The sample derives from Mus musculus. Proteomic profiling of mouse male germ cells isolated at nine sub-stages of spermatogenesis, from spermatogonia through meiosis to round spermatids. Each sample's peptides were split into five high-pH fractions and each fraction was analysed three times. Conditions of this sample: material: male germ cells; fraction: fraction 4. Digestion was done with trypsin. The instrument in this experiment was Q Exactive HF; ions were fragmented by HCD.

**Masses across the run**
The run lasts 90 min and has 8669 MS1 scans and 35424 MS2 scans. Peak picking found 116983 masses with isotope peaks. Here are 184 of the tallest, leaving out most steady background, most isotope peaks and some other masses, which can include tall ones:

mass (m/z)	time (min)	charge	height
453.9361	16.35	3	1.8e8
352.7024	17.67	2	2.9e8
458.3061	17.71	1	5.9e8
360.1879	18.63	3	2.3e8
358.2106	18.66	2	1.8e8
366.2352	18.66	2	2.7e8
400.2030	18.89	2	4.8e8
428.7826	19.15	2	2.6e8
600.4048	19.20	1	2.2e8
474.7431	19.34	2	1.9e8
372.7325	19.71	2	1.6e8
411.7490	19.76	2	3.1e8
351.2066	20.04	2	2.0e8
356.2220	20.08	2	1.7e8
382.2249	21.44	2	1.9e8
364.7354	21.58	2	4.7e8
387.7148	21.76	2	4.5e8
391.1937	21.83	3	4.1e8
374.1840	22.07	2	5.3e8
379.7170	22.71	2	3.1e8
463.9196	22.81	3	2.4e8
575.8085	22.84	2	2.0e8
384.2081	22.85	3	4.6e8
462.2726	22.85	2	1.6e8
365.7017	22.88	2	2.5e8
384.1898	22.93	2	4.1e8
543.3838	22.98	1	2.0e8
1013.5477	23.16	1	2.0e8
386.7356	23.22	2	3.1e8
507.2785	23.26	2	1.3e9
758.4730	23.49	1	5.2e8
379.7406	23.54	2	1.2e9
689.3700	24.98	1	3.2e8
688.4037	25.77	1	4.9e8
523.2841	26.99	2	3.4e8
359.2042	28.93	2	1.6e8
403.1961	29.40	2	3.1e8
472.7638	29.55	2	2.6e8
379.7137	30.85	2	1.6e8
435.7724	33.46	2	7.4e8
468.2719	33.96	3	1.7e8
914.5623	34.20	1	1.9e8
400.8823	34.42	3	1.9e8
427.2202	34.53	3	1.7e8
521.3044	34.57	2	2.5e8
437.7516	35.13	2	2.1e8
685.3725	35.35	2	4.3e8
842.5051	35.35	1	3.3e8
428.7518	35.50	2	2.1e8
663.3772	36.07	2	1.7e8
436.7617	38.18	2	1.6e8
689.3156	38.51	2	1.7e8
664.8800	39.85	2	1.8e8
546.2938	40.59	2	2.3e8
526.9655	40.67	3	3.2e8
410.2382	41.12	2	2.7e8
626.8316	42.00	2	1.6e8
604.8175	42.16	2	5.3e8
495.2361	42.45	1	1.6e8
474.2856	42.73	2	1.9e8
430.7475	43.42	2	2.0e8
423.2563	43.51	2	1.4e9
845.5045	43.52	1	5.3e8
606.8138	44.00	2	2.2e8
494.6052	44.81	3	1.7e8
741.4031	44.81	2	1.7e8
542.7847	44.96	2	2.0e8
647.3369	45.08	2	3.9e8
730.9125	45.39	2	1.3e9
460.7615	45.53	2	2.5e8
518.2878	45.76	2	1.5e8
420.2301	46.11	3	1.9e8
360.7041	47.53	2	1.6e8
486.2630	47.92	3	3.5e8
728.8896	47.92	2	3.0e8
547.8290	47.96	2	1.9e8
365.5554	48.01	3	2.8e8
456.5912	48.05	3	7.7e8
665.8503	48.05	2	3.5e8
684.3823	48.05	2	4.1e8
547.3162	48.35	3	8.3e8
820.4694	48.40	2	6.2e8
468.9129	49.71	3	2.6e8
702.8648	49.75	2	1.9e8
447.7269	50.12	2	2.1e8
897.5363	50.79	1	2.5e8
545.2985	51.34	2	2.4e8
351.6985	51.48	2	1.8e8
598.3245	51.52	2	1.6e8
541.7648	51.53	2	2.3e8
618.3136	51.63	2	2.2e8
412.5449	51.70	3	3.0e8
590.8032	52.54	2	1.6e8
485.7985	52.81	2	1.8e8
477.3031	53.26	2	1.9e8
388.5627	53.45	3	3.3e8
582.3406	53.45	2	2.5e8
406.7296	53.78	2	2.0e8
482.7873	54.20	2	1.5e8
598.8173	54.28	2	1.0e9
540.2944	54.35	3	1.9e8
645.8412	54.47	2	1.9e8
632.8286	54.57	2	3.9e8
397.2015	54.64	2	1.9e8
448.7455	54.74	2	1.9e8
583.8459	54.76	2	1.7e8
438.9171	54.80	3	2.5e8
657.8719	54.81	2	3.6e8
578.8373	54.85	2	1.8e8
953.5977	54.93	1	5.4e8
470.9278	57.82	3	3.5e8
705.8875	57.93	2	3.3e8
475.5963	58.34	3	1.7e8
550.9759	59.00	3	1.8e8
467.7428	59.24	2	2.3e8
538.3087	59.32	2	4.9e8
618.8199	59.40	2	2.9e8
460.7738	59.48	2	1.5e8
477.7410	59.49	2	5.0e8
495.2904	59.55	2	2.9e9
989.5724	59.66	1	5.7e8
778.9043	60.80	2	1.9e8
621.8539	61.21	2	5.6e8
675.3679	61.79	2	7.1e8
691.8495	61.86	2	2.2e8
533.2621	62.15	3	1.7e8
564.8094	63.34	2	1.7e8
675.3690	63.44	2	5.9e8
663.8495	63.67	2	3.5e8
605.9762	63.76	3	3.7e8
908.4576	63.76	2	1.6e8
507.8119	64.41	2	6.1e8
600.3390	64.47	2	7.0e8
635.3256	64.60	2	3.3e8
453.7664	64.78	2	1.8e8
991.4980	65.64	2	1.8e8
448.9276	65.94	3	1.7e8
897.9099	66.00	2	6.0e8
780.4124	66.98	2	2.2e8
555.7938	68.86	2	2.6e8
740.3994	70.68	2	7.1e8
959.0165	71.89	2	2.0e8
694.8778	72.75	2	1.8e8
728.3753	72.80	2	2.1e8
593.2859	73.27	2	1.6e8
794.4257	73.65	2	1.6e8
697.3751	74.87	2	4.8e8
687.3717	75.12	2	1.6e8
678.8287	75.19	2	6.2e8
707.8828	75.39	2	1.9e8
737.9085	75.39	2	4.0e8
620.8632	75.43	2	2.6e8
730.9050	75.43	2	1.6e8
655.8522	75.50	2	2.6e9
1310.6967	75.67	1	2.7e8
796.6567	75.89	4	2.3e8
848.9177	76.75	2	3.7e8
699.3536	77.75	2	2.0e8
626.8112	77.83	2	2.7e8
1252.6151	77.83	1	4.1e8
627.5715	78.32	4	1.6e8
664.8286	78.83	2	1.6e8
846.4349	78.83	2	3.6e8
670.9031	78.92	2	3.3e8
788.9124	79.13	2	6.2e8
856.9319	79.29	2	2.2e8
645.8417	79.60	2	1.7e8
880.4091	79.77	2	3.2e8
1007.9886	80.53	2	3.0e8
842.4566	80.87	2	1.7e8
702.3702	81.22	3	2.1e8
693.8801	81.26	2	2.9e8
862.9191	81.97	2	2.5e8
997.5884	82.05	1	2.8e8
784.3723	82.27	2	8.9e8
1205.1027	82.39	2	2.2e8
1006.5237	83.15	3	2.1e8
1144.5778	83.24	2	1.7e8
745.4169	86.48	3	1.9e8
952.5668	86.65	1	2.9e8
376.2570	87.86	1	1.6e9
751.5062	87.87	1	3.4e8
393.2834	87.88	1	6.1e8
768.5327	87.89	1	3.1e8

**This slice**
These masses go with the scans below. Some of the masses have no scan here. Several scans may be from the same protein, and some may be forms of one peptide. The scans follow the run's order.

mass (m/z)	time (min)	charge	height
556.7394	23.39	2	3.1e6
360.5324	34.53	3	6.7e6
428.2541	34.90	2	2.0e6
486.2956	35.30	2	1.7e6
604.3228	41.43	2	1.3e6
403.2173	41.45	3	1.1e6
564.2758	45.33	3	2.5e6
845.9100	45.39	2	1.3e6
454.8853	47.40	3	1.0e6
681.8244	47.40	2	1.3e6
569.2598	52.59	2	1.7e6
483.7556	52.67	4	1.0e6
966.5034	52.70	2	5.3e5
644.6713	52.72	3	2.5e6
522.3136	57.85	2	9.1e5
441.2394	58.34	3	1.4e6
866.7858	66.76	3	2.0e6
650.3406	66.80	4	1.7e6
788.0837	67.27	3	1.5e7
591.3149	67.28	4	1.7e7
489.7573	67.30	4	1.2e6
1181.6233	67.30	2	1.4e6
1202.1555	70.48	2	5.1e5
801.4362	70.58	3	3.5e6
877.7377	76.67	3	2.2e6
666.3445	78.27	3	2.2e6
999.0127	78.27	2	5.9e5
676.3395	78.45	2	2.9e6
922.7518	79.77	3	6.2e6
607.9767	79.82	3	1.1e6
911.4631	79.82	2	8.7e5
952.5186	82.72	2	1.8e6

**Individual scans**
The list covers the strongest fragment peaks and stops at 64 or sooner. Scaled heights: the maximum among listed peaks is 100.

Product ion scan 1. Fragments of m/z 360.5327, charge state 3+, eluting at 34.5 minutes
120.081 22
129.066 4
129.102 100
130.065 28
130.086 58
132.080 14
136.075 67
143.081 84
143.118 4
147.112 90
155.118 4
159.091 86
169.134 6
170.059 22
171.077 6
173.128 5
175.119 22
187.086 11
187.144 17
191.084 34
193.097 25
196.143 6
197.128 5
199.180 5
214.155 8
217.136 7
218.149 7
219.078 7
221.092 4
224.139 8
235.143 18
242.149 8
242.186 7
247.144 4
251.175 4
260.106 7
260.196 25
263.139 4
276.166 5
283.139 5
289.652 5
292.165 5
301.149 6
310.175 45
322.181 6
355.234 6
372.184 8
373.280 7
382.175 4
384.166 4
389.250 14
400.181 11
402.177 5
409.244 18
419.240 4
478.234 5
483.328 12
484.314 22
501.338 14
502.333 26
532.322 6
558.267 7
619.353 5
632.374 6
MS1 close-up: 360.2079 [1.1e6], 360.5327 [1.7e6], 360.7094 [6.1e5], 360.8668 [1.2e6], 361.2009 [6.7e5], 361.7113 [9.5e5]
Labelled peaks:
| m/z | ion |
|---|---|
| 147.112 | y1 +K |
| 310.175 | y2 +Y |
| 409.244 | y3 +V |
| 242.186 | b2 +LK |
| 129.102 | y1-H2O |
| 130.086 | y1-NH3 |
| 292.165 | y2-H2O |
| 289.652 | y4-NH3++ |
| 301.149 | internal-KGD |
| 136.075 | immonium Y |
| 159.091 | immonium W |
Proposed peptide: LKGDAWVYK (confidence 95%)

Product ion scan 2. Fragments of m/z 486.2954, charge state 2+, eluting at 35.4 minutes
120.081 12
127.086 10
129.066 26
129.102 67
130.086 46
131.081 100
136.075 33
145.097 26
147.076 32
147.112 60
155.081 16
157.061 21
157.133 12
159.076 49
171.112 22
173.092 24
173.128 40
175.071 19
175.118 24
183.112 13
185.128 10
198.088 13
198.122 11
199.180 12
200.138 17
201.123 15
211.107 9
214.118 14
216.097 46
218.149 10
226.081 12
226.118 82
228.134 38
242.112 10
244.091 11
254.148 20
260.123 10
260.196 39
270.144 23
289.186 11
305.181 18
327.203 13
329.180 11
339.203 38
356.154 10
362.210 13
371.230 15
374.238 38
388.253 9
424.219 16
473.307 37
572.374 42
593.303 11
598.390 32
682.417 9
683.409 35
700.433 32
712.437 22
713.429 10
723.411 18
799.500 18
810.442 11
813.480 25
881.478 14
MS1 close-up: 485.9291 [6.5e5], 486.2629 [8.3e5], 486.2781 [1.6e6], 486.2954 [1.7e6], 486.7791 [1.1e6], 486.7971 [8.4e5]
Labelled peaks:
| m/z | ion |
|---|---|
| 147.112 | y1 +K |
| 260.196 | y2 +I |
| 374.238 | y3 +N |
| 473.307 | y4 +V |
| 129.102 | y1-H2O |
| 130.086 | y1-NH3 |
| 712.437 | y6-H2O |
| 713.429 | y6-NH3 |
Proposed peptide: QLKEVNIK (confidence 75%); alternatively EINKVVAAK (confidence 10%)
More than one peptide fits the precursor and some of the fragments.
Looks chimeric with: SSSSLLASPSHIAAK [z=3] - b2 175.071, y2 218.149, y3 289.186, y7 723.411, y8 810.442, y9 881.478

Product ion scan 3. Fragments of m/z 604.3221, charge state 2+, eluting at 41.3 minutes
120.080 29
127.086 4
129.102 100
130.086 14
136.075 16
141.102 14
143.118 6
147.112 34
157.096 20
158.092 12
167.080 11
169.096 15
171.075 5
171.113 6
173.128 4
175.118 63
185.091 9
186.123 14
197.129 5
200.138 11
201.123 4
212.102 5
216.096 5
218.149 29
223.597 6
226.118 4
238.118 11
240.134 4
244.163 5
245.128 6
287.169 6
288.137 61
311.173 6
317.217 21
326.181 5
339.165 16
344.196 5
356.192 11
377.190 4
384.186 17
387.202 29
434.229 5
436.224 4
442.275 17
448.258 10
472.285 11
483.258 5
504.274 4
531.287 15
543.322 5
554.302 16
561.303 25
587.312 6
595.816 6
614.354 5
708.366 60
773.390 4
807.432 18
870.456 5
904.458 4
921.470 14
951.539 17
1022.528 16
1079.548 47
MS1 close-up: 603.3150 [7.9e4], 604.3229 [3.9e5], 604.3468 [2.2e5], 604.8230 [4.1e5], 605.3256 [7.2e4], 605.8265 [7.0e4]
Labelled peaks:
| m/z | ion |
|---|---|
| 175.118 | y1 +R |
| 504.274 | y4 +SLE |
| 561.303 | y5 +G |
| 708.366 | y6 +F |
| 807.432 | y7 +V |
| 921.470 | y8 +N |
| 1022.528 | y9 +T |
| 1079.548 | y10 +G |
| 186.123 | b2 +KG |
| 287.169 | b3 +T |
| 158.092 | y1-NH3 |
| 904.458 | y8-NH3 |
| 169.096 | b2-NH3 |
| 384.186 | b4-NH3 |
| 483.258 | b5-NH3 |
| 773.390 | b8-H2O |
| 387.202 | b8-H2O++ |
| 595.816 | precursor-NH3++ |
| 173.128 | internal-SL-CO |
| 201.123 | internal-SL |
| 216.096 | internal-TN |
| 120.080 | immonium F |
Proposed peptide: KGTNVFGSLER (confidence 99%)

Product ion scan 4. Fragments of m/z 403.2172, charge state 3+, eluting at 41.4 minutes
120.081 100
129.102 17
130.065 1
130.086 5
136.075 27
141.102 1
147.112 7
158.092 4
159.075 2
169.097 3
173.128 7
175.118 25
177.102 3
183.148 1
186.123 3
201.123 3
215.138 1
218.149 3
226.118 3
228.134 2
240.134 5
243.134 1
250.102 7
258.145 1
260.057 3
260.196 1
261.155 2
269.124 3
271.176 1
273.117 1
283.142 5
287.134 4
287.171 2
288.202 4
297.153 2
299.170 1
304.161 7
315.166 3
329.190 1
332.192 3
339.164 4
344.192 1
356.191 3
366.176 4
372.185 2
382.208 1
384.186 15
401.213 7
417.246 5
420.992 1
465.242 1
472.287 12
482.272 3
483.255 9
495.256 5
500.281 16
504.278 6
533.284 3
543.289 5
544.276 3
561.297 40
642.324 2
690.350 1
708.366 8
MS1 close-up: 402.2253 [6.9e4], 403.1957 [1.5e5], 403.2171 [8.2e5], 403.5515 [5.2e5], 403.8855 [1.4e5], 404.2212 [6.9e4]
Same neutral mass as scan 3, in a different charge state and at about the same time. Shared peaks include that scan's b2, b3, y1, y4, y5 and y6.
Labelled peaks:
| m/z | ion |
|---|---|
| 175.118 | y1 +R |
| 304.161 | y2 +E |
| 417.246 | y3 +L |
| 504.278 | y4 +S |
| 561.297 | y5 +G |
| 708.366 | y6 +F |
| 186.123 | b2 +KG |
| 287.171 | b3 +T |
| 401.213 | b4 +N |
| 500.281 | b5 +V |
| 158.092 | y1-NH3 |
| 287.134 | y2-NH3 |
| 543.289 | y5-H2O |
| 544.276 | y5-NH3 |
| 690.350 | y6-H2O |
| 169.097 | b2-NH3 |
| 384.186 | b4-NH3 |
| 482.272 | b5-H2O |
| 483.255 | b5-NH3 |
| 472.287 | a5 |
| 159.075 | internal-GT |
| 173.128 | internal-SL-CO |
| 201.123 | internal-SL |
| 215.138 | internal-LE-CO |
| 240.134 | internal-GSL-H2O |
| 243.134 | internal-LE |
| 258.145 | internal-GSL |
| 273.117 | internal-GTN |
| 297.153 | internal-TNV-H2O |
| 315.166 | internal-TNV |
| 372.185 | internal-GTNV |
| 120.081 | immonium F |
Proposed peptide: KGTNVFGSLER (confidence 99%)

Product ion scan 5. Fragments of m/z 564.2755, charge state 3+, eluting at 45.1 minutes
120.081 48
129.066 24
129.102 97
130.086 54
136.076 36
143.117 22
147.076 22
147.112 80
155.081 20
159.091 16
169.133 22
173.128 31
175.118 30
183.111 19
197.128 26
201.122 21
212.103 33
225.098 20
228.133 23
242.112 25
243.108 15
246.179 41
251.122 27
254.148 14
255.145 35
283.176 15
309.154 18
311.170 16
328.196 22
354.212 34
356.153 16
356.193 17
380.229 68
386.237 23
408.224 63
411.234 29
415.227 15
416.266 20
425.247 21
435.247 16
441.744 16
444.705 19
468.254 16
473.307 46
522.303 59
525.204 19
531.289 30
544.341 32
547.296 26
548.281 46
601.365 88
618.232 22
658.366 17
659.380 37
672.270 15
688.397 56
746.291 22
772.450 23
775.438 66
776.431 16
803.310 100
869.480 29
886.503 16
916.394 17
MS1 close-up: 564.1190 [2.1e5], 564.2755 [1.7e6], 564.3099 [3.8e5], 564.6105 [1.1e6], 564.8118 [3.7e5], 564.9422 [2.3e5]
Labelled peaks:
| m/z | ion |
|---|---|
| 147.112 | y1 +K |
| 246.179 | y2 +V |
| 473.307 | y5 +GGL |
| 544.341 | y6 +A |
| 601.365 | y7 +G |
| 688.397 | y8 +S |
| 618.232 | b5 |
| 746.291 | b7 +GA |
| 803.310 | b8 +G |
| 916.394 | b9 +L |
| 129.102 | y1-H2O |
| 130.086 | y1-NH3 |
| 251.122 | a2 |
| 228.133 | internal-GGL |
| 243.108 | internal-GAGG |
| 120.081 | immonium F |
Proposed peptide: MFSHDGAGLSSGAGGLVK (confidence 99%)

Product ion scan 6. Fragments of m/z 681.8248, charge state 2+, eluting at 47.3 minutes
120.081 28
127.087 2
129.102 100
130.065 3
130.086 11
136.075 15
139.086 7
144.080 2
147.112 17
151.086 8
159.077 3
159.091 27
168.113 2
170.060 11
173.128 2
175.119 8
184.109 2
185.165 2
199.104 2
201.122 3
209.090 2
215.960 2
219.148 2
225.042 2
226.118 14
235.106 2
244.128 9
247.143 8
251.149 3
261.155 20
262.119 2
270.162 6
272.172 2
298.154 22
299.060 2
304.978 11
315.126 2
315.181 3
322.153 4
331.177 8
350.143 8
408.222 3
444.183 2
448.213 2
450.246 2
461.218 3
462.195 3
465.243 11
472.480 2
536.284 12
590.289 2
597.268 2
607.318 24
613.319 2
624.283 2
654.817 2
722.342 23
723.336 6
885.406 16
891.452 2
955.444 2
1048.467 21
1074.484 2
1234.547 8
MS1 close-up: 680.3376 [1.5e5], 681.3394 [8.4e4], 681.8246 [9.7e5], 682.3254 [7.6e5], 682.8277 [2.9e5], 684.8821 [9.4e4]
Labelled peaks:
| m/z | ion |
|---|---|
| 147.112 | y1 +K |
| 261.155 | y2 +N |
| 408.222 | y3 +F |
| 465.243 | y4 +G |
| 536.284 | y5 +A |
| 607.318 | y6 +A |
| 722.342 | y7 +N(deam) |
| 885.406 | y8 +Y |
| 1048.467 | y9 +Y |
| 1234.547 | y10 +W |
| 315.181 | b2 +KW |
| 129.102 | y1-H2O |
| 130.086 | y1-NH3 |
| 244.128 | y2-NH3 |
| 448.213 | y4-NH3 |
| 590.289 | y6-NH3 |
| 298.154 | b2-NH3 |
| 461.218 | b3-NH3 |
| 624.283 | b4-NH3 |
| 450.246 | a3 |
| 262.119 | internal-FN |
| 120.081 | immonium F |
| 136.075 | immonium Y |
| 159.091 | immonium W |
Proposed peptide: KWYYN(deam)AAGFNK (confidence 99%)

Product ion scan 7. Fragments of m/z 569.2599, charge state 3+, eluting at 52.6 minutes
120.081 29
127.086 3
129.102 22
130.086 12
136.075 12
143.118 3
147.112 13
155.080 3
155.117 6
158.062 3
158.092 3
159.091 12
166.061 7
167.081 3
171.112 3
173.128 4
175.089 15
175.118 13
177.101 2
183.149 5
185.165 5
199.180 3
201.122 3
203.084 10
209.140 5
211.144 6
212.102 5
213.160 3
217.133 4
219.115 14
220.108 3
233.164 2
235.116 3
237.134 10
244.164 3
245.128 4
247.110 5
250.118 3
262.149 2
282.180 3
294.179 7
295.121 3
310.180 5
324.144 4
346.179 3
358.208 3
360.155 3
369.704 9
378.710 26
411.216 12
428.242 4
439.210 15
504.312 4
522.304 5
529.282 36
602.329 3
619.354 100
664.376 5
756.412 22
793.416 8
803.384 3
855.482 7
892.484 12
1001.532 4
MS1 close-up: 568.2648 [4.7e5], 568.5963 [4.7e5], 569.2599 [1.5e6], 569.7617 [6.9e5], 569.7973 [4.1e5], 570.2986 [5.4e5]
Labelled peaks: no assignments
Proposed peptide: unassigned

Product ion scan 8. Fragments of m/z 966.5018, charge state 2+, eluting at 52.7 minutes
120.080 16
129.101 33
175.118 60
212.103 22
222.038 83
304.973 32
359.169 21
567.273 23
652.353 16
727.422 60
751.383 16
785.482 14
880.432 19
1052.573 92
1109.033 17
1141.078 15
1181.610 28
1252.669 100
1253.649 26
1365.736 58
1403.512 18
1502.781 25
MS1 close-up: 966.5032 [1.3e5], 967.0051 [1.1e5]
Labelled peaks:
| m/z | ion |
|---|---|
| 175.118 | y1 +R |
| 727.422 | y7 |
| 1052.573 | y10 +PLD |
| 1181.610 | y11 +E |
| 1252.669 | y12 +A |
| 1365.736 | y13 +L |
| 1502.781 | y14 +H |
| 212.103 | b2 +NP |
| 359.169 | b3 +F |
| 567.273 | b5 +AH |
| 751.383 | b7 +LA |
| 880.432 | b8 +E |
| 120.080 | immonium F |
Proposed peptide: NPFAHLAEPLDAAQPGKR (confidence 99%)

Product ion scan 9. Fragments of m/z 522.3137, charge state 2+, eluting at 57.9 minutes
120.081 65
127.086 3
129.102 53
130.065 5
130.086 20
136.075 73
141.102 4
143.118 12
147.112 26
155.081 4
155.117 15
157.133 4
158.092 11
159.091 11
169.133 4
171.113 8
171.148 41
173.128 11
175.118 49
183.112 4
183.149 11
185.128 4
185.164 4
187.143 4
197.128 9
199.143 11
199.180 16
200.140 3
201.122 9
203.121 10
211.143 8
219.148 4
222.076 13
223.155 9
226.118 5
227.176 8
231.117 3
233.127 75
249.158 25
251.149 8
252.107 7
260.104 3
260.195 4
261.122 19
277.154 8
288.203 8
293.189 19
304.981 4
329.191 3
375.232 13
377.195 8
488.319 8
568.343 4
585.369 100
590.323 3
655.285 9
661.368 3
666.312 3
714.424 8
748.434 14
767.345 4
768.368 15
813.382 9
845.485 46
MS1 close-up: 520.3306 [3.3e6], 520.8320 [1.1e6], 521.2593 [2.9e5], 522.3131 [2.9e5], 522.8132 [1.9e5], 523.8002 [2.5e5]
Labelled peaks:
| m/z | ion |
|---|---|
| 175.118 | y1 +R |
| 288.203 | y2 +L |
| 375.232 | y3 +S |
| 488.319 | y4 +I |
| 585.369 | y5 +P |
| 293.189 | y5++ |
| 748.434 | y6 +Y |
| 845.485 | y7 +P |
| 199.143 | b2 +VV |
| 158.092 | y1-NH3 |
| 568.343 | y5-NH3 |
| 171.148 | a2 |
| 169.133 | internal-VP-CO |
| 173.128 | internal-IS-CO |
| 183.112 | internal-IS-H2O |
| 183.149 | internal-PI-CO |
| 197.128 | internal-VP |
| 201.122 | internal-IS |
| 211.143 | internal-PI |
| 233.127 | internal-PY-CO |
| 261.122 | internal-PY |
| 136.075 | immonium Y |
Proposed peptide: VVPYPISLR (confidence 99%)

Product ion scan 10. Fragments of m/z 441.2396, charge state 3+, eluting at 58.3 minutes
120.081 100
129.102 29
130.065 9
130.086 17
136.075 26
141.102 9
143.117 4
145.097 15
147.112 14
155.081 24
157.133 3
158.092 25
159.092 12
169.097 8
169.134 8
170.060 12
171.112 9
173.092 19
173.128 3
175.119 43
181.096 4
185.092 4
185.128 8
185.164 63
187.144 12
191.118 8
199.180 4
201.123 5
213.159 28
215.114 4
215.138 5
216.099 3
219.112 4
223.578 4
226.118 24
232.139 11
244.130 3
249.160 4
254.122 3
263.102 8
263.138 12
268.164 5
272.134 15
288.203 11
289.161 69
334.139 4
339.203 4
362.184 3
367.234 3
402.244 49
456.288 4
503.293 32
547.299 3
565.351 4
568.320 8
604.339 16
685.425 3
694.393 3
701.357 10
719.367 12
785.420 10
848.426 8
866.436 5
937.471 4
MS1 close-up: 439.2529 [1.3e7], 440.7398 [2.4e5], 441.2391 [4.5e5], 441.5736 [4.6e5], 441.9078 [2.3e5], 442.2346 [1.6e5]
Labelled peaks:
| m/z | ion |
|---|---|
| 175.119 | y1 +R |
| 232.139 | y2 +G |
| 289.161 | y3 +G |
| 402.244 | y4 +L |
| 503.293 | y5 +T |
| 604.339 | y6 +T |
| 719.367 | y7 +D |
| 866.436 | y8 +F |
| 937.471 | y9 +A |
| 213.159 | b2 +VL |
| 158.092 | y1-NH3 |
| 215.114 | y2-NH3 |
| 272.134 | y3-NH3 |
| 701.357 | y7-H2O |
| 848.426 | y8-H2O |
| 367.234 | b4-H2O |
| 185.164 | a2 |
| 143.117 | internal-LG-CO |
| 145.097 | internal-AT-CO |
| 155.081 | internal-AT-H2O |
| 157.133 | internal-LA-CO |
| 171.112 | internal-LG |
| 173.092 | internal-AT |
| 185.128 | internal-LA |
| 187.144 | internal-TL-CO |
| 191.118 | internal-AF-CO |
| 215.138 | internal-TL |
| 219.112 | internal-AF |
| 226.118 | internal-ATA-H2O |
| 244.130 | internal-ATA |
| 263.102 | internal-FD |
| 334.139 | internal-AFD |
| 120.081 | immonium F |
Proposed peptide: VLATAFDTTLGGR (confidence 99%)

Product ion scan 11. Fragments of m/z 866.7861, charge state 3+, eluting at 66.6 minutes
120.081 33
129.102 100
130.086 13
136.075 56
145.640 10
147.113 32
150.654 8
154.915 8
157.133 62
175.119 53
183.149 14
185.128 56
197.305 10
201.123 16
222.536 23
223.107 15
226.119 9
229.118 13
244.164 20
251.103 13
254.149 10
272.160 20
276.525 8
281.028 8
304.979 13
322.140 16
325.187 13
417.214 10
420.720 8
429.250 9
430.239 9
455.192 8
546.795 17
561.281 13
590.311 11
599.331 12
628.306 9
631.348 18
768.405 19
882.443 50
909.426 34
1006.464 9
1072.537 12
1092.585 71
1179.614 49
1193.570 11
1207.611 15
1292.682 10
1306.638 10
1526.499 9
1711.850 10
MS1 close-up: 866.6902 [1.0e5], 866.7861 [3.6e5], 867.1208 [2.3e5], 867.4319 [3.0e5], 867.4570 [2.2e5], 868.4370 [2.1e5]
Labelled peaks:
| m/z | ion |
|---|---|
| 175.119 | y1 +R |
| 631.348 | y5 |
| 768.405 | y6 +H |
| 882.443 | y7 +N |
| 1092.585 | y9 +PI |
| 546.795 | y9++ |
| 1179.614 | y10 +S |
| 590.311 | y10++ |
| 1207.611 | y21++ |
| 185.128 | b2 +AL |
| 272.160 | b3 +S |
| 1193.570 | b11 |
| 1306.638 | b12 +L |
| 254.149 | b3-H2O |
| 417.214 | b4-H2O |
| 157.133 | a2 |
| 244.164 | a3 |
| 201.123 | internal-LS |
| 223.107 | internal-SY-CO |
| 229.118 | internal-LD |
| 251.103 | internal-SY |
| 322.140 | internal-SYA |
| 325.187 | internal-PIN |
| 136.075 | immonium Y |
Proposed peptide: ALSYASLDKEDLLSPINHNTLQR (confidence 90%)

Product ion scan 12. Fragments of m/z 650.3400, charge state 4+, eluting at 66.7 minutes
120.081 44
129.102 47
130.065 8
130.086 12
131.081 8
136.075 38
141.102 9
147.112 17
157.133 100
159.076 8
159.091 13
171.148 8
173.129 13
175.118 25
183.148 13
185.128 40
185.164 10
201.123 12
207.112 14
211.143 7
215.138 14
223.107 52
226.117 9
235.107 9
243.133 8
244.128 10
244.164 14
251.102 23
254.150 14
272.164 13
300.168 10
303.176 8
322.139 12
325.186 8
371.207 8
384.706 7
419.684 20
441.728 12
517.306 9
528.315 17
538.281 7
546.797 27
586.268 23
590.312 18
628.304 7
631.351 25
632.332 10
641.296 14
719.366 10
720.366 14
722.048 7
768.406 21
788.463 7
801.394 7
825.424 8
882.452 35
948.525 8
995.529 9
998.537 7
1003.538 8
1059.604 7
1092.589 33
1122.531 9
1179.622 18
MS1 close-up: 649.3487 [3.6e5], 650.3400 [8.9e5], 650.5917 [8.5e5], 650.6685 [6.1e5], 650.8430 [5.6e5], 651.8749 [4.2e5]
The same neutral mass as scan 11, at another charge and at about the same time. The peaks in common include that scan's y1, y5, y6, y7, y9, y9++, y10 and y10++.
Labelled peaks:
| m/z | ion |
|---|---|
| 175.118 | y1 +R |
| 303.176 | y2 +Q |
| 517.306 | y4 +TL |
| 631.351 | y5 +N |
| 768.406 | y6 +H |
| 384.706 | y6++ |
| 882.452 | y7 +N |
| 441.728 | y7++ |
| 995.529 | y8 +I |
| 1092.589 | y9 +P |
| 546.797 | y9++ |
| 1179.622 | y10 +S |
| 590.312 | y10++ |
| 825.424 | y14++ |
| 1003.538 | y17++ +LDK |
| 722.048 | y19+++ +AS |
| 185.128 | b2 +AL |
| 272.164 | b3 +S |
| 538.281 | y9-NH3++ |
| 254.150 | b3-H2O |
| 157.133 | a2 |
| 244.164 | a3 |
| 131.081 | internal-AS-CO |
| 159.076 | internal-AS |
| 173.129 | internal-LS-CO |
| 183.148 | internal-PI-CO |
| 201.123 | internal-LS |
| 207.112 | internal-YA-CO |
| 211.143 | internal-PI |
| 215.138 | internal-TL |
| 223.107 | internal-SY-CO |
| 235.107 | internal-YA |
| 244.128 | internal-DK |
| 251.102 | internal-SY |
| 322.139 | internal-SYA |
| 325.186 | internal-PIN |
| 136.075 | immonium Y |
Proposed peptide: ALSYASLDKEDLLSPINHNTLQR (confidence 99%)

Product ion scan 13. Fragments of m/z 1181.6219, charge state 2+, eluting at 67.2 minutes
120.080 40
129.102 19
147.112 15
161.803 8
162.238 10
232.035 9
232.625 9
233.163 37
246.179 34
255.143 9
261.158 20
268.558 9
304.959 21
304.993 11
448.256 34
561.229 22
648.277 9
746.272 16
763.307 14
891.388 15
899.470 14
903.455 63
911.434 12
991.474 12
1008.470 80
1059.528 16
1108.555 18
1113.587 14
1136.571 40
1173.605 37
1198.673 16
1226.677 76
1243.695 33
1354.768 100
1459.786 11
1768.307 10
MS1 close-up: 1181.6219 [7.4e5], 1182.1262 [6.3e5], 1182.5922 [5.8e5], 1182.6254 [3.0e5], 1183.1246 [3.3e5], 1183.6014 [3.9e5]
Labelled peaks:
| m/z | ion |
|---|---|
| 147.112 | y1 +K |
| 246.179 | y2 +V |
| 448.256 | y4 +MA |
| 911.434 | y8 |
| 1008.470 | y9 +P |
| 1136.571 | y10 +K |
| 1459.786 | y13 +PLL |
| 261.158 | b2 +FL |
| 648.277 | b5 +EEE |
| 903.455 | b7 +VR |
| 1113.587 | b9 +PL |
| 1226.677 | b10 +L |
| 1354.768 | b11 +K |
| 1108.555 | b19++ |
| 129.102 | y1-H2O |
| 233.163 | a2 |
| 1198.673 | a10 |
| 561.229 | internal-PYGNE |
| 120.080 | immonium F |
Proposed peptide: FLEEEVRPLLKPYGNEMAVK (confidence 99%)

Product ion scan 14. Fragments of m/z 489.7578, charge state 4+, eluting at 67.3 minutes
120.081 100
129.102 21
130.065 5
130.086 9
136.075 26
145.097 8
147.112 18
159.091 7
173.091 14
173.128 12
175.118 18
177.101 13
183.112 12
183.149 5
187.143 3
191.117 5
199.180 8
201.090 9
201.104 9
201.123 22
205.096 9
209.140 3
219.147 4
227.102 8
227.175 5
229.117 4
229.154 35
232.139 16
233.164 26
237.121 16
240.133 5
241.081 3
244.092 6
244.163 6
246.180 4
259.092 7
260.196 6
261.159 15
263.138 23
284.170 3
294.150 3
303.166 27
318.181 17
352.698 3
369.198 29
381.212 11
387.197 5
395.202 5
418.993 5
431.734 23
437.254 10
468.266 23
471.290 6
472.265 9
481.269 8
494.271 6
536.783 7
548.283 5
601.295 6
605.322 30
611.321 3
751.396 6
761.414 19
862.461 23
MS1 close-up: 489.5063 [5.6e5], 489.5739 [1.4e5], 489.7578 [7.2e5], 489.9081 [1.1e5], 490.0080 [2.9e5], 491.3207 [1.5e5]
Labelled peaks:
| m/z | ion |
|---|---|
| 175.118 | y1 +R |
| 232.139 | y2 +G |
| 369.198 | y3 +H |
| 468.266 | y4 +V |
| 605.322 | y5 +H |
| 303.166 | y5++ |
| 352.698 | y6++ +V |
| 761.414 | y7 +G |
| 381.212 | y7++ |
| 862.461 | y8 +T |
| 431.734 | y8++ |
| 481.269 | y9++ +V |
| 261.159 | b2 +FL |
| 318.181 | b3 +G |
| 472.265 | y9-H2O++ |
| 536.783 | y10-H2O++ |
| 233.164 | a2 |
| 145.097 | internal-TA-CO |
| 173.091 | internal-TA |
| 173.128 | internal-VT-CO |
| 177.101 | internal-GF-CO |
| 183.112 | internal-VT-H2O |
| 201.123 | internal-VT |
| 205.096 | internal-GF |
| 229.117 | internal-EV |
| 241.081 | internal-EE-H2O |
| 259.092 | internal-EE |
| 395.202 | internal-TGVH |
| 120.081 | immonium F |
Proposed peptide: FLGFVTAEEVTGVHVHGR with an M+1 precursor (confidence 99%)

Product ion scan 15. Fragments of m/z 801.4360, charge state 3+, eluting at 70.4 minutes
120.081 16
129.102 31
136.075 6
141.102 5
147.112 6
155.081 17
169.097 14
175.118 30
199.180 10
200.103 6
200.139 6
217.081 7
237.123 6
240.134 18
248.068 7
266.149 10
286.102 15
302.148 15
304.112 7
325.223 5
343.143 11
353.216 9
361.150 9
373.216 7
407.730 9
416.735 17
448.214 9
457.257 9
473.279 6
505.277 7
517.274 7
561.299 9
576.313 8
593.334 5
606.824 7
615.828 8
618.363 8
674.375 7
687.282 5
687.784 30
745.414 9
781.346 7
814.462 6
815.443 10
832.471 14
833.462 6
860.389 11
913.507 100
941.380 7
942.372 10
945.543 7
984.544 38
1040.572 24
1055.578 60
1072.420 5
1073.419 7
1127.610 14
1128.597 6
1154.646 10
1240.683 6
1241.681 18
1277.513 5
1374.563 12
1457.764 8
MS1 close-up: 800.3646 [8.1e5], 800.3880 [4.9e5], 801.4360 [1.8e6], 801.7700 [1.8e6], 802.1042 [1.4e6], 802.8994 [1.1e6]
Labelled peaks:
| m/z | ion |
|---|---|
| 175.118 | y1 +R |
| 448.214 | y4 +SAD |
| 561.299 | y5 +L |
| 674.375 | y6 +L |
| 745.414 | y7 +A |
| 373.216 | y7++ |
| 913.507 | y9 +PA |
| 457.257 | y9++ |
| 984.544 | y10 +A |
| 1055.578 | y11 +A |
| 1154.646 | y12 +V |
| 1241.681 | y13 +S |
| 1457.764 | y15 +SE |
| 200.103 | b2 +QA |
| 593.334 | b6 |
| 832.471 | b9 +PAA |
| 416.735 | b9++ |
| 945.543 | b10 +I |
| 473.279 | b10++ |
| 505.277 | b5-NH3 |
| 576.313 | b6-NH3 |
| 814.462 | b9-H2O |
| 815.443 | b9-NH3 |
| 407.730 | b9-H2O++ |
| 615.828 | b13-H2O++ |
| 141.102 | internal-PA-CO |
| 169.097 | internal-PA |
| 200.139 | internal-AK |
| 217.081 | internal-SE |
| 240.134 | internal-APA |
| 266.149 | internal-PPA |
| 286.102 | internal-SES-H2O |
| 304.112 | internal-SES |
| 353.216 | internal-PAAI |
Proposed peptide: QAKPPAPAAISESVAAPAALLSADR (confidence 99%)

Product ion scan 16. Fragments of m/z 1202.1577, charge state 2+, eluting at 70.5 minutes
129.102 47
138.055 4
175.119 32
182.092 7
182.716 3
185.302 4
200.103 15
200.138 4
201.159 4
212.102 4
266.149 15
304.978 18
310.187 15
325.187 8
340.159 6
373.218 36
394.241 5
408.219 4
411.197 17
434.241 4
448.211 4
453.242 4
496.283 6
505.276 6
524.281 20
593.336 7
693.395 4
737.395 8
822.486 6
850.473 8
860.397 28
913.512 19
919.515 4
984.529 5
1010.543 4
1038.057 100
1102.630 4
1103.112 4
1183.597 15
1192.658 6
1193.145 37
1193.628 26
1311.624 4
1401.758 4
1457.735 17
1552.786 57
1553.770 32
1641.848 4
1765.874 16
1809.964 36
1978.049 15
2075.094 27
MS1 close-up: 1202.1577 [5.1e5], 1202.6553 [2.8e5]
Labelled peaks:
| m/z | ion |
|---|---|
| 175.119 | y1 +R |
| 448.211 | y4 +SAD |
| 913.512 | y9 |
| 984.529 | y10 +A |
| 1457.735 | y15 |
| 1641.848 | y17 +AI |
| 1809.964 | y19 +PA |
| 1978.049 | y21 +PA |
| 2075.094 | y22 +P |
| 1038.057 | y22++ |
| 200.103 | b2 +QA |
| 593.336 | b6 |
| 182.092 | b2-H2O |
| 310.187 | b3-H2O |
| 408.219 | b4-NH3 |
| 505.276 | b5-NH3 |
| 1401.758 | b15-NH3 |
| 1192.658 | precursor-H2O++ |
| 1193.145 | precursor-NH3++ |
| 200.138 | internal-AK |
| 266.149 | internal-PPA |
| 394.241 | internal-AKPP |
Proposed peptide: QAKPPAPAAISESVAAPAALLSADR with an M+1 precursor (confidence 90%)

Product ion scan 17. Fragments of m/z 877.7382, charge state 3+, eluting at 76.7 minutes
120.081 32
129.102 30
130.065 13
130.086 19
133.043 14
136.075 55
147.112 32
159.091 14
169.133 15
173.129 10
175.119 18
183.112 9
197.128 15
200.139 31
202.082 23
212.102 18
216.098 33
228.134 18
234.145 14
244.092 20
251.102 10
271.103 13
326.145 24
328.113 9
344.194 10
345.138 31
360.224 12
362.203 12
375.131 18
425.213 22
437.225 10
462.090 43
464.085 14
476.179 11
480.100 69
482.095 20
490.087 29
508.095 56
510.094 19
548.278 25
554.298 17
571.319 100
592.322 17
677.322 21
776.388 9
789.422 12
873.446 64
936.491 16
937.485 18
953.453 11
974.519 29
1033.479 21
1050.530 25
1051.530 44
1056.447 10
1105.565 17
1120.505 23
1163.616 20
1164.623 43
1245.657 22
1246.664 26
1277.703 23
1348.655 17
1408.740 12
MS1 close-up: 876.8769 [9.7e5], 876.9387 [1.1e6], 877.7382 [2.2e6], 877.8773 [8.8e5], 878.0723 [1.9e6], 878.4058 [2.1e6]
Labelled peaks:
| m/z | ion |
|---|---|
| 147.112 | y1 +K |
| 234.145 | y2 +S |
| 362.203 | y3 +Q |
| 548.278 | y4 +W |
| 677.322 | y5 +E |
| 776.388 | y6 +V |
| 873.446 | y7 +P |
| 437.225 | y7++ |
| 1033.479 | y8 +C(cam) |
| 1120.505 | y9 +S |
| 228.134 | b2 +NL |
| 592.322 | b5 +LNH |
| 974.519 | b8 +PWV |
| 1105.565 | b9 +M |
| 1348.655 | b11 +QD |
| 129.102 | y1-H2O |
| 130.086 | y1-NH3 |
| 344.194 | y3-H2O |
| 200.139 | a2 |
| 375.131 | internal-MQD |
| 133.043 | immonium C(cam) |
| 136.075 | immonium Y |
| 159.091 | immonium W |
Proposed peptide: NLLNHPWVMQDYSC(cam)PVEWQSK (confidence 99%)

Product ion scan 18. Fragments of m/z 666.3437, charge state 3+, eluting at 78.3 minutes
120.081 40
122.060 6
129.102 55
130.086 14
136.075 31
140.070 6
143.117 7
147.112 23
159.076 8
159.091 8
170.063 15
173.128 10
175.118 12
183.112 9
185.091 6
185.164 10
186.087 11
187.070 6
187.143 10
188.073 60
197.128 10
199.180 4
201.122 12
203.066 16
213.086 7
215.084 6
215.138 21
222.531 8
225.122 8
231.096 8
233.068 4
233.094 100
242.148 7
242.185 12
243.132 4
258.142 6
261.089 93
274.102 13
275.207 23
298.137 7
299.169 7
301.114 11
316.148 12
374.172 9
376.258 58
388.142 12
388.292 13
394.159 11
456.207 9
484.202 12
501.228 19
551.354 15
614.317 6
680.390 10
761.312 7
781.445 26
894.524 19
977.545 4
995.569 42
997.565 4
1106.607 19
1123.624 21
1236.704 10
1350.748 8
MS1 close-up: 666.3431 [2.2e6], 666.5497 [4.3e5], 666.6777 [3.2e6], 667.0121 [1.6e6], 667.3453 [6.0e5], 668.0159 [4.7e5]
Labelled peaks:
| m/z | ion |
|---|---|
| 147.112 | y1 +K |
| 275.207 | y2 +K |
| 388.292 | y3 +L |
| 551.354 | y4 +Y |
| 680.390 | y5 +E |
| 781.445 | y6 +T |
| 894.524 | y7 +L |
| 995.569 | y8 +T |
| 1123.624 | y9 +Q |
| 1236.704 | y10 +L |
| 1350.748 | y11 +N |
| 261.089 | b2 +ME |
| 374.172 | b3 +L |
| 761.312 | b7 |
| 129.102 | y1-H2O |
| 130.086 | y1-NH3 |
| 977.545 | y8-H2O |
| 1106.607 | y9-NH3 |
| 233.094 | a2 |
| 159.076 | internal-DA-CO |
| 173.128 | internal-LS-CO |
| 183.112 | internal-LS-H2O |
| 186.087 | internal-AN |
| 187.070 | internal-DA |
| 187.143 | internal-TL-CO |
| 197.128 | internal-TL-H2O |
| 201.122 | internal-LS |
| 203.066 | internal-SD |
| 213.086 | internal-TE-H2O |
| 215.138 | internal-TL |
| 225.122 | internal-EL-H2O |
| 231.096 | internal-TE |
| 242.148 | internal-LQ |
| 242.185 | internal-LK |
| 243.132 | internal-EL |
| 274.102 | internal-SDA |
| 298.137 | internal-LSD-H2O |
| 299.169 | internal-ANL |
| 301.114 | internal-DAN |
| 316.148 | internal-LSD |
| 388.142 | internal-SDAN |
| 394.159 | internal-TEY |
| 136.075 | immonium Y |
Proposed peptide: MELSDANLQTLTEYLKK (confidence 99%)

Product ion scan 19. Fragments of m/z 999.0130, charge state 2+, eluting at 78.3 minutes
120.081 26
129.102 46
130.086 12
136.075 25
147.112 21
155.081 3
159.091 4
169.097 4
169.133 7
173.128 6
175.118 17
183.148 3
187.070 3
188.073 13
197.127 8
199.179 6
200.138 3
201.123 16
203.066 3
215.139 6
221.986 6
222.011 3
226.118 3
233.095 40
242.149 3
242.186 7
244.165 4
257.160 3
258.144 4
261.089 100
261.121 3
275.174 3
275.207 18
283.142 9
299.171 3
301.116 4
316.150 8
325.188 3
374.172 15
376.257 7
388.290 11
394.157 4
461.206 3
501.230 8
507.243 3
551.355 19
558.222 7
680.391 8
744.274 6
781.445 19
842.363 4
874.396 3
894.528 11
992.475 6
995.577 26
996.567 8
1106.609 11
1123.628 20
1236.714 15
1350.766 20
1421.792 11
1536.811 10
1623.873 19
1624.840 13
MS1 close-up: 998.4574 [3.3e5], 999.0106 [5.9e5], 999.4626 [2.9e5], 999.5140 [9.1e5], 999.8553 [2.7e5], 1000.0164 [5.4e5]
Same neutral mass as scan 18, at another charge and at about the same time. Shared peaks include that scan's y4, y5, y6, y7, y8, y9, y10 and y11.
Labelled peaks:
| m/z | ion |
|---|---|
| 147.112 | y1 +K |
| 275.207 | y2 +K |
| 388.290 | y3 +L |
| 551.355 | y4 +Y |
| 680.391 | y5 +E |
| 781.445 | y6 +T |
| 894.528 | y7 +L |
| 995.577 | y8 +T |
| 1123.628 | y9 +Q |
| 1236.714 | y10 +L |
| 1350.766 | y11 +N |
| 1421.792 | y12 +A |
| 1536.811 | y13 +D |
| 1623.873 | y14 +S |
| 261.089 | b2 +ME |
| 374.172 | b3 +L |
| 461.206 | b4 +S |
| 874.396 | b8 |
| 129.102 | y1-H2O |
| 130.086 | y1-NH3 |
| 1106.609 | y9-NH3 |
| 558.222 | b5-H2O |
| 744.274 | b7-NH3 |
| 233.095 | a2 |
| 173.128 | internal-LS-CO |
| 187.070 | internal-DA |
| 197.127 | internal-TL-H2O |
| 201.123 | internal-LS |
| 203.066 | internal-SD |
| 215.139 | internal-TL |
| 242.149 | internal-LQ |
| 242.186 | internal-LK |
| 299.171 | internal-ANL |
| 316.150 | internal-LSD |
| 394.157 | internal-TEY |
| 507.243 | internal-LTEY |
| 136.075 | immonium Y |
Proposed peptide: MELSDANLQTLTEYLKK (confidence 99%)

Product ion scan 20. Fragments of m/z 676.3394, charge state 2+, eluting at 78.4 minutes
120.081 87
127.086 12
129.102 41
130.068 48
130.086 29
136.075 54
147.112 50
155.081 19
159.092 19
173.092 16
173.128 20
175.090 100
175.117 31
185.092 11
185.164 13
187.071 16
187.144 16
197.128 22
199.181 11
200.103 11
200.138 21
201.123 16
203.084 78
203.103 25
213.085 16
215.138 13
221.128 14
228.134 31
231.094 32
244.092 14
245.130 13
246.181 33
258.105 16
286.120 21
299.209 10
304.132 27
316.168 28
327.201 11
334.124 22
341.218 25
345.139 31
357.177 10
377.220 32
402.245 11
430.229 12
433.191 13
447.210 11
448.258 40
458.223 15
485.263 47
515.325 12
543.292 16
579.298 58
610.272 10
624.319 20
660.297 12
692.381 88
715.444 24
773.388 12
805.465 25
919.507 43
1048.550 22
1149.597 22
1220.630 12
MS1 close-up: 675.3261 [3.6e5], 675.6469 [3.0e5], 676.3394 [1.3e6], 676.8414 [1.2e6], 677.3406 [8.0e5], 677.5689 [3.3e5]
Labelled peaks:
| m/z | ion |
|---|---|
| 147.112 | y1 +K |
| 246.181 | y2 +V |
| 377.220 | y3 +M |
| 448.258 | y4 +A |
| 579.298 | y5 +M |
| 692.381 | y6 +I |
| 805.465 | y7 +I |
| 919.507 | y8 +N |
| 1048.550 | y9 +E |
| 1149.597 | y10 +T |
| 1220.630 | y11 +A |
| 203.084 | b2 +MA |
| 304.132 | b3 +T |
| 660.297 | b6 +ENI |
| 773.388 | b7 +I |
| 129.102 | y1-H2O |
| 130.086 | y1-NH3 |
| 286.120 | b3-H2O |
| 175.090 | a2 |
| 155.081 | internal-AT-H2O |
| 173.092 | internal-AT |
| 200.138 | internal-NI-CO |
| 228.134 | internal-NI |
| 244.092 | internal-EN |
| 245.130 | internal-IM |
| 316.168 | internal-IMA |
| 334.124 | internal-MAM |
| 341.218 | internal-NII |
| 345.139 | internal-TEN |
| 357.177 | internal-ENI |
| 433.191 | internal-MAMV |
| 447.210 | internal-IMAM |
| 458.223 | internal-TENI |
Proposed peptide: MATENIIMAMVK (confidence 99%)

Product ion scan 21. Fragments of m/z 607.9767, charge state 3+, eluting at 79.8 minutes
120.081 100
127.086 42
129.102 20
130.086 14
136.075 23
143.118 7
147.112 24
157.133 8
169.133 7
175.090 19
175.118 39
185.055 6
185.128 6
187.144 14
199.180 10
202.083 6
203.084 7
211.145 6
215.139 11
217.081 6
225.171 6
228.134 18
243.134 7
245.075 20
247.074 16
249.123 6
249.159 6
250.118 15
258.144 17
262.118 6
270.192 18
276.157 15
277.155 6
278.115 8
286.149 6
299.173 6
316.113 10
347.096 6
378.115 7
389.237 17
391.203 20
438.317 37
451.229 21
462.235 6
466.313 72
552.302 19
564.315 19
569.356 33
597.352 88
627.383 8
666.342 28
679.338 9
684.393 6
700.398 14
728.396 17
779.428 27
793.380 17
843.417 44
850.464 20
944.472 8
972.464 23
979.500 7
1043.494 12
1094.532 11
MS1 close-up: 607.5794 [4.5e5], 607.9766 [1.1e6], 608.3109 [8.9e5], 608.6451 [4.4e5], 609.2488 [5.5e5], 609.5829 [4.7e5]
Labelled peaks:
| m/z | ion |
|---|---|
| 147.112 | y1 +K |
| 276.157 | y2 +E |
| 389.237 | y3 +L |
| 552.302 | y4 +Y |
| 666.342 | y5 +N |
| 779.428 | y6 +L |
| 850.464 | y7 +A |
| 979.500 | y8 +E |
| 1094.532 | y9 +D |
| 270.192 | b2 +RL |
| 466.313 | b4 +PV |
| 597.352 | b5 +M |
| 728.396 | b6 +M |
| 843.417 | b7 +D |
| 972.464 | b8 +E |
| 1043.494 | b9 +A |
| 129.102 | y1-H2O |
| 130.086 | y1-NH3 |
| 258.144 | y2-H2O |
| 127.086 | b2-NH3++ |
| 175.118 | b3-H2O++ |
| 438.317 | a4 |
| 569.356 | a5 |
| 700.398 | a6 |
| 944.472 | a8 |
| 157.133 | internal-AL-CO |
| 185.128 | internal-AL |
| 211.145 | internal-LP |
| 215.139 | internal-LE-CO |
| 217.081 | internal-DE-CO |
| 228.134 | internal-LN |
| 243.134 | internal-LE |
| 245.075 | internal-DE |
| 247.074 | internal-MD |
| 249.159 | internal-YL-CO |
| 250.118 | internal-NY-CO |
| 277.155 | internal-YL |
| 278.115 | internal-NY |
| 299.173 | internal-ALN |
| 316.113 | internal-DEA |
| 378.115 | internal-MMD |
| 462.235 | internal-ALNY |
| 136.075 | immonium Y |
Proposed peptide: RLPVMMDEALNYLEK (confidence 99%)

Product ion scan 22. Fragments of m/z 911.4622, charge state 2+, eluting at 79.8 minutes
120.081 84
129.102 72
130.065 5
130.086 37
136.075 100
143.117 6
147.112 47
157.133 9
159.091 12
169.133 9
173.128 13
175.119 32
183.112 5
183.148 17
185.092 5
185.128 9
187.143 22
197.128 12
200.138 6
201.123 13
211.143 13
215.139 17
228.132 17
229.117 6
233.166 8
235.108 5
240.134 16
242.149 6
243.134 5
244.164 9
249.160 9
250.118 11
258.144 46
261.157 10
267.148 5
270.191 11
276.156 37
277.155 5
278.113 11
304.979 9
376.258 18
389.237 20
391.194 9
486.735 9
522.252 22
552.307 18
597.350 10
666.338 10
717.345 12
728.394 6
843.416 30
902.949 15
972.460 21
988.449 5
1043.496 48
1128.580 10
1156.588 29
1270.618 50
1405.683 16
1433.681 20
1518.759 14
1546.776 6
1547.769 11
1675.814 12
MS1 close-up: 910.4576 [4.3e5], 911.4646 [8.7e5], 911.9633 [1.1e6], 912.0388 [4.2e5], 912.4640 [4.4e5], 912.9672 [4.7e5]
Same neutral mass as scan 21, at another charge and at about the same time. Shared peaks include scan 21's b7, b8, b9, y1, y2, y3, y4 and y5.
Labelled peaks:
| m/z | ion |
|---|---|
| 147.112 | y1 +K |
| 276.156 | y2 +E |
| 389.237 | y3 +L |
| 552.307 | y4 +Y |
| 666.338 | y5 +N |
| 270.191 | b2 +RL |
| 597.350 | b5 +PVM |
| 728.394 | b6 +M |
| 843.416 | b7 +D |
| 972.460 | b8 +E |
| 486.735 | b8++ |
| 1043.496 | b9 +A |
| 522.252 | b9++ |
| 1156.588 | b10 +L |
| 1270.618 | b11 +N |
| 1433.681 | b12 +Y |
| 717.345 | b12++ |
| 1546.776 | b13 +L |
| 1675.814 | b14 +E |
| 129.102 | y1-H2O |
| 130.086 | y1-NH3 |
| 258.144 | y2-H2O |
| 1128.580 | a10 |
| 1405.683 | a12 |
| 902.949 | precursor-NH3++ |
| 157.133 | internal-AL-CO |
| 169.133 | internal-PV-CO |
| 183.148 | internal-LP-CO |
| 185.128 | internal-AL |
| 197.128 | internal-PV |
| 200.138 | internal-LN-CO |
| 211.143 | internal-LP |
| 215.139 | internal-LE-CO |
| 228.132 | internal-LN |
| 243.134 | internal-LE |
| 249.160 | internal-YL-CO |
| 250.118 | internal-NY-CO |
| 277.155 | internal-YL |
| 278.113 | internal-NY |
| 391.194 | internal-LNY |
| 136.075 | immonium Y |
Proposed peptide: RLPVMMDEALNYLEK (confidence 99%)

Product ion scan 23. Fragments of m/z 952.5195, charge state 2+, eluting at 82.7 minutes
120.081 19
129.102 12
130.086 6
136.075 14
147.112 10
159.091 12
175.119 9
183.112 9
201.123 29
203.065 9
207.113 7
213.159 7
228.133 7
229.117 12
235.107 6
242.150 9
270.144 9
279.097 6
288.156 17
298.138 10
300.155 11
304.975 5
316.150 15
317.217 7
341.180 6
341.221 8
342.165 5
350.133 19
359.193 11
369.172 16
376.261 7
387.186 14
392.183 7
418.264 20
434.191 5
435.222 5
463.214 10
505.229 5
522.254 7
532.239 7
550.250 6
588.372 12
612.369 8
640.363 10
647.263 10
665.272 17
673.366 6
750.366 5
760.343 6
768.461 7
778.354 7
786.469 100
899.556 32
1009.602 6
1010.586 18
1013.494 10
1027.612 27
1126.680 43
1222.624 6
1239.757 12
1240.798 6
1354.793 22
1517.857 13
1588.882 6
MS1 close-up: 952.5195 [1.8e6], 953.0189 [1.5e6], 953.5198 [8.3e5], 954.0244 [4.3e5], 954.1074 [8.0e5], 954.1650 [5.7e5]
Labelled peaks:
| m/z | ion |
|---|---|
| 147.112 | y1 +K |
| 317.217 | y3 +GI |
| 418.264 | y4 +T |
| 588.372 | y6 +GL |
| 786.469 | y8 +PT |
| 899.556 | y9 +L |
| 1027.612 | y10 +Q |
| 1126.680 | y11 +V |
| 1239.757 | y12 +I |
| 1354.793 | y13 +D |
| 1517.857 | y14 +Y |
| 1588.882 | y15 +A |
| 203.065 | b2 +SN(deam) |
| 316.150 | b3 +L |
| 387.186 | b4 +A |
| 550.250 | b5 +Y |
| 665.272 | b6 +D |
| 778.354 | b7 +I |
| 129.102 | y1-H2O |
| 130.086 | y1-NH3 |
| 768.461 | y8-H2O |
| 1009.602 | y10-H2O |
| 1010.586 | y10-NH3 |
| 298.138 | b3-H2O |
| 369.172 | b4-H2O |
| 532.239 | b5-H2O |
| 647.263 | b6-H2O |
| 760.343 | b7-H2O |
| 288.156 | a3 |
| 359.193 | a4 |
| 522.254 | a5 |
| 750.366 | a7 |
| 201.123 | internal-N(deam)L-CO |
| 207.113 | internal-AY-CO |
| 213.159 | internal-IV |
| 228.133 | internal-VQ |
| 229.117 | internal-N(deam)L |
| 235.107 | internal-AY |
| 242.150 | internal-QL |
| 279.097 | internal-YD |
| 300.155 | internal-N(deam)LA |
| 350.133 | internal-AYD |
| 392.183 | internal-YDI |
| 463.214 | internal-N(deam)LAY |
| 136.075 | immonium Y |
Proposed peptide: SN(deam)LAYDIVQLPTGLTGIK (confidence 98%)

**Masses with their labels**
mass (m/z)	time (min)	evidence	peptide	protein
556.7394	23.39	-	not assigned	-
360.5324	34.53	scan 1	LKGDAWVYK	Melk
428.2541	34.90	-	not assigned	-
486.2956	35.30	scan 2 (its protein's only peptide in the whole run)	QLKEVNIK (uncertain)	Smco2, if the peptide is right (rests on one peptide)
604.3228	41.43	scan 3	KGTNVFGSLER	Melk
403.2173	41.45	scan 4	KGTNVFGSLER	Melk
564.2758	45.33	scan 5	MFSHDGAGLSSGAGGLVK	Rictor
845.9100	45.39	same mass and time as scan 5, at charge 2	MFSHDGAGLSSGAGGLVK	Rictor
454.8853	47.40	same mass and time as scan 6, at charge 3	KWYYN(deam)AAGFNK	Uqcrb
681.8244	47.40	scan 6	KWYYN(deam)AAGFNK	Uqcrb
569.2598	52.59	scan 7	not assigned	-
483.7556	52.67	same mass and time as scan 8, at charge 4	NPFAHLAEPLDAAQPGKR	Aco1
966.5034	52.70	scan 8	NPFAHLAEPLDAAQPGKR	Aco1
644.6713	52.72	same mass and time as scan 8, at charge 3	NPFAHLAEPLDAAQPGKR	Aco1
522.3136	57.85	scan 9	VVPYPISLR	Hspa4
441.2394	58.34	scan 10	VLATAFDTTLGGR	Hspa4
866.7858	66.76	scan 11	ALSYASLDKEDLLSPINHNTLQR	Rictor
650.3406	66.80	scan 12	ALSYASLDKEDLLSPINHNTLQR	Rictor
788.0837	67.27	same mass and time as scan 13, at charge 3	FLEEEVRPLLKPYGNEMAVK	Adsl
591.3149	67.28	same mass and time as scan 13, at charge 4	FLEEEVRPLLKPYGNEMAVK	Adsl
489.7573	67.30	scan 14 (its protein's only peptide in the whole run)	FLGFVTAEEVTGVHVHGR with an M+1 precursor	Zmym1 (rests on one peptide)
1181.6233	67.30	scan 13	FLEEEVRPLLKPYGNEMAVK	Adsl
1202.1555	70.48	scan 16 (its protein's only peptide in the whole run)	QAKPPAPAAISESVAAPAALLSADR with an M+1 precursor	Anln (rests on one peptide)
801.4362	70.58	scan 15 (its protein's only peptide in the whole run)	QAKPPAPAAISESVAAPAALLSADR	Anln (rests on one peptide)
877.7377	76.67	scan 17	NLLNHPWVMQDYSC(cam)PVEWQSK	Melk
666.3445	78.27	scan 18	MELSDANLQTLTEYLKK	Cse1l
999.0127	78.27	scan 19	MELSDANLQTLTEYLKK	Cse1l
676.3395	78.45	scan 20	MATENIIMAMVK	Adsl
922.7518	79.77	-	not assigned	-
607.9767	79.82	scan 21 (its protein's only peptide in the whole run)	RLPVMMDEALNYLEK	Alg5 (rests on one peptide)
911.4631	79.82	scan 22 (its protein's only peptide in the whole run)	RLPVMMDEALNYLEK	Alg5 (rests on one peptide)
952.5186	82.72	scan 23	SN(deam)LAYDIVQLPTGLTGIK	Hspa4

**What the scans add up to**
- Scans 1, 3, 4 and 17: 3 peptides of Maternal embryonic leucine zipper kinase (Melk, Q61846). These scans cover residues 256-276, 514-524 and 623-631 of its 643 residues.
- Scans 5, 11 and 12: 2 peptides of Rapamycin-insensitive companion of mTOR (Rictor, Q6QI06). These scans cover residues 1382-1404 and 1459-1476 of its 1708 residues.
- Scans 9, 10 and 23: 3 peptides of Heat shock 70 kDa protein 4 (Hspa4, Q61316). These scans cover residues 85-102, 222-234 and 397-405 of its 841 residues.
- Scans 13 and 20: 2 peptides of Adenylosuccinate lyase (Adsl, P54822). These scans cover residues 380-391 and 460-479 of its 484 residues.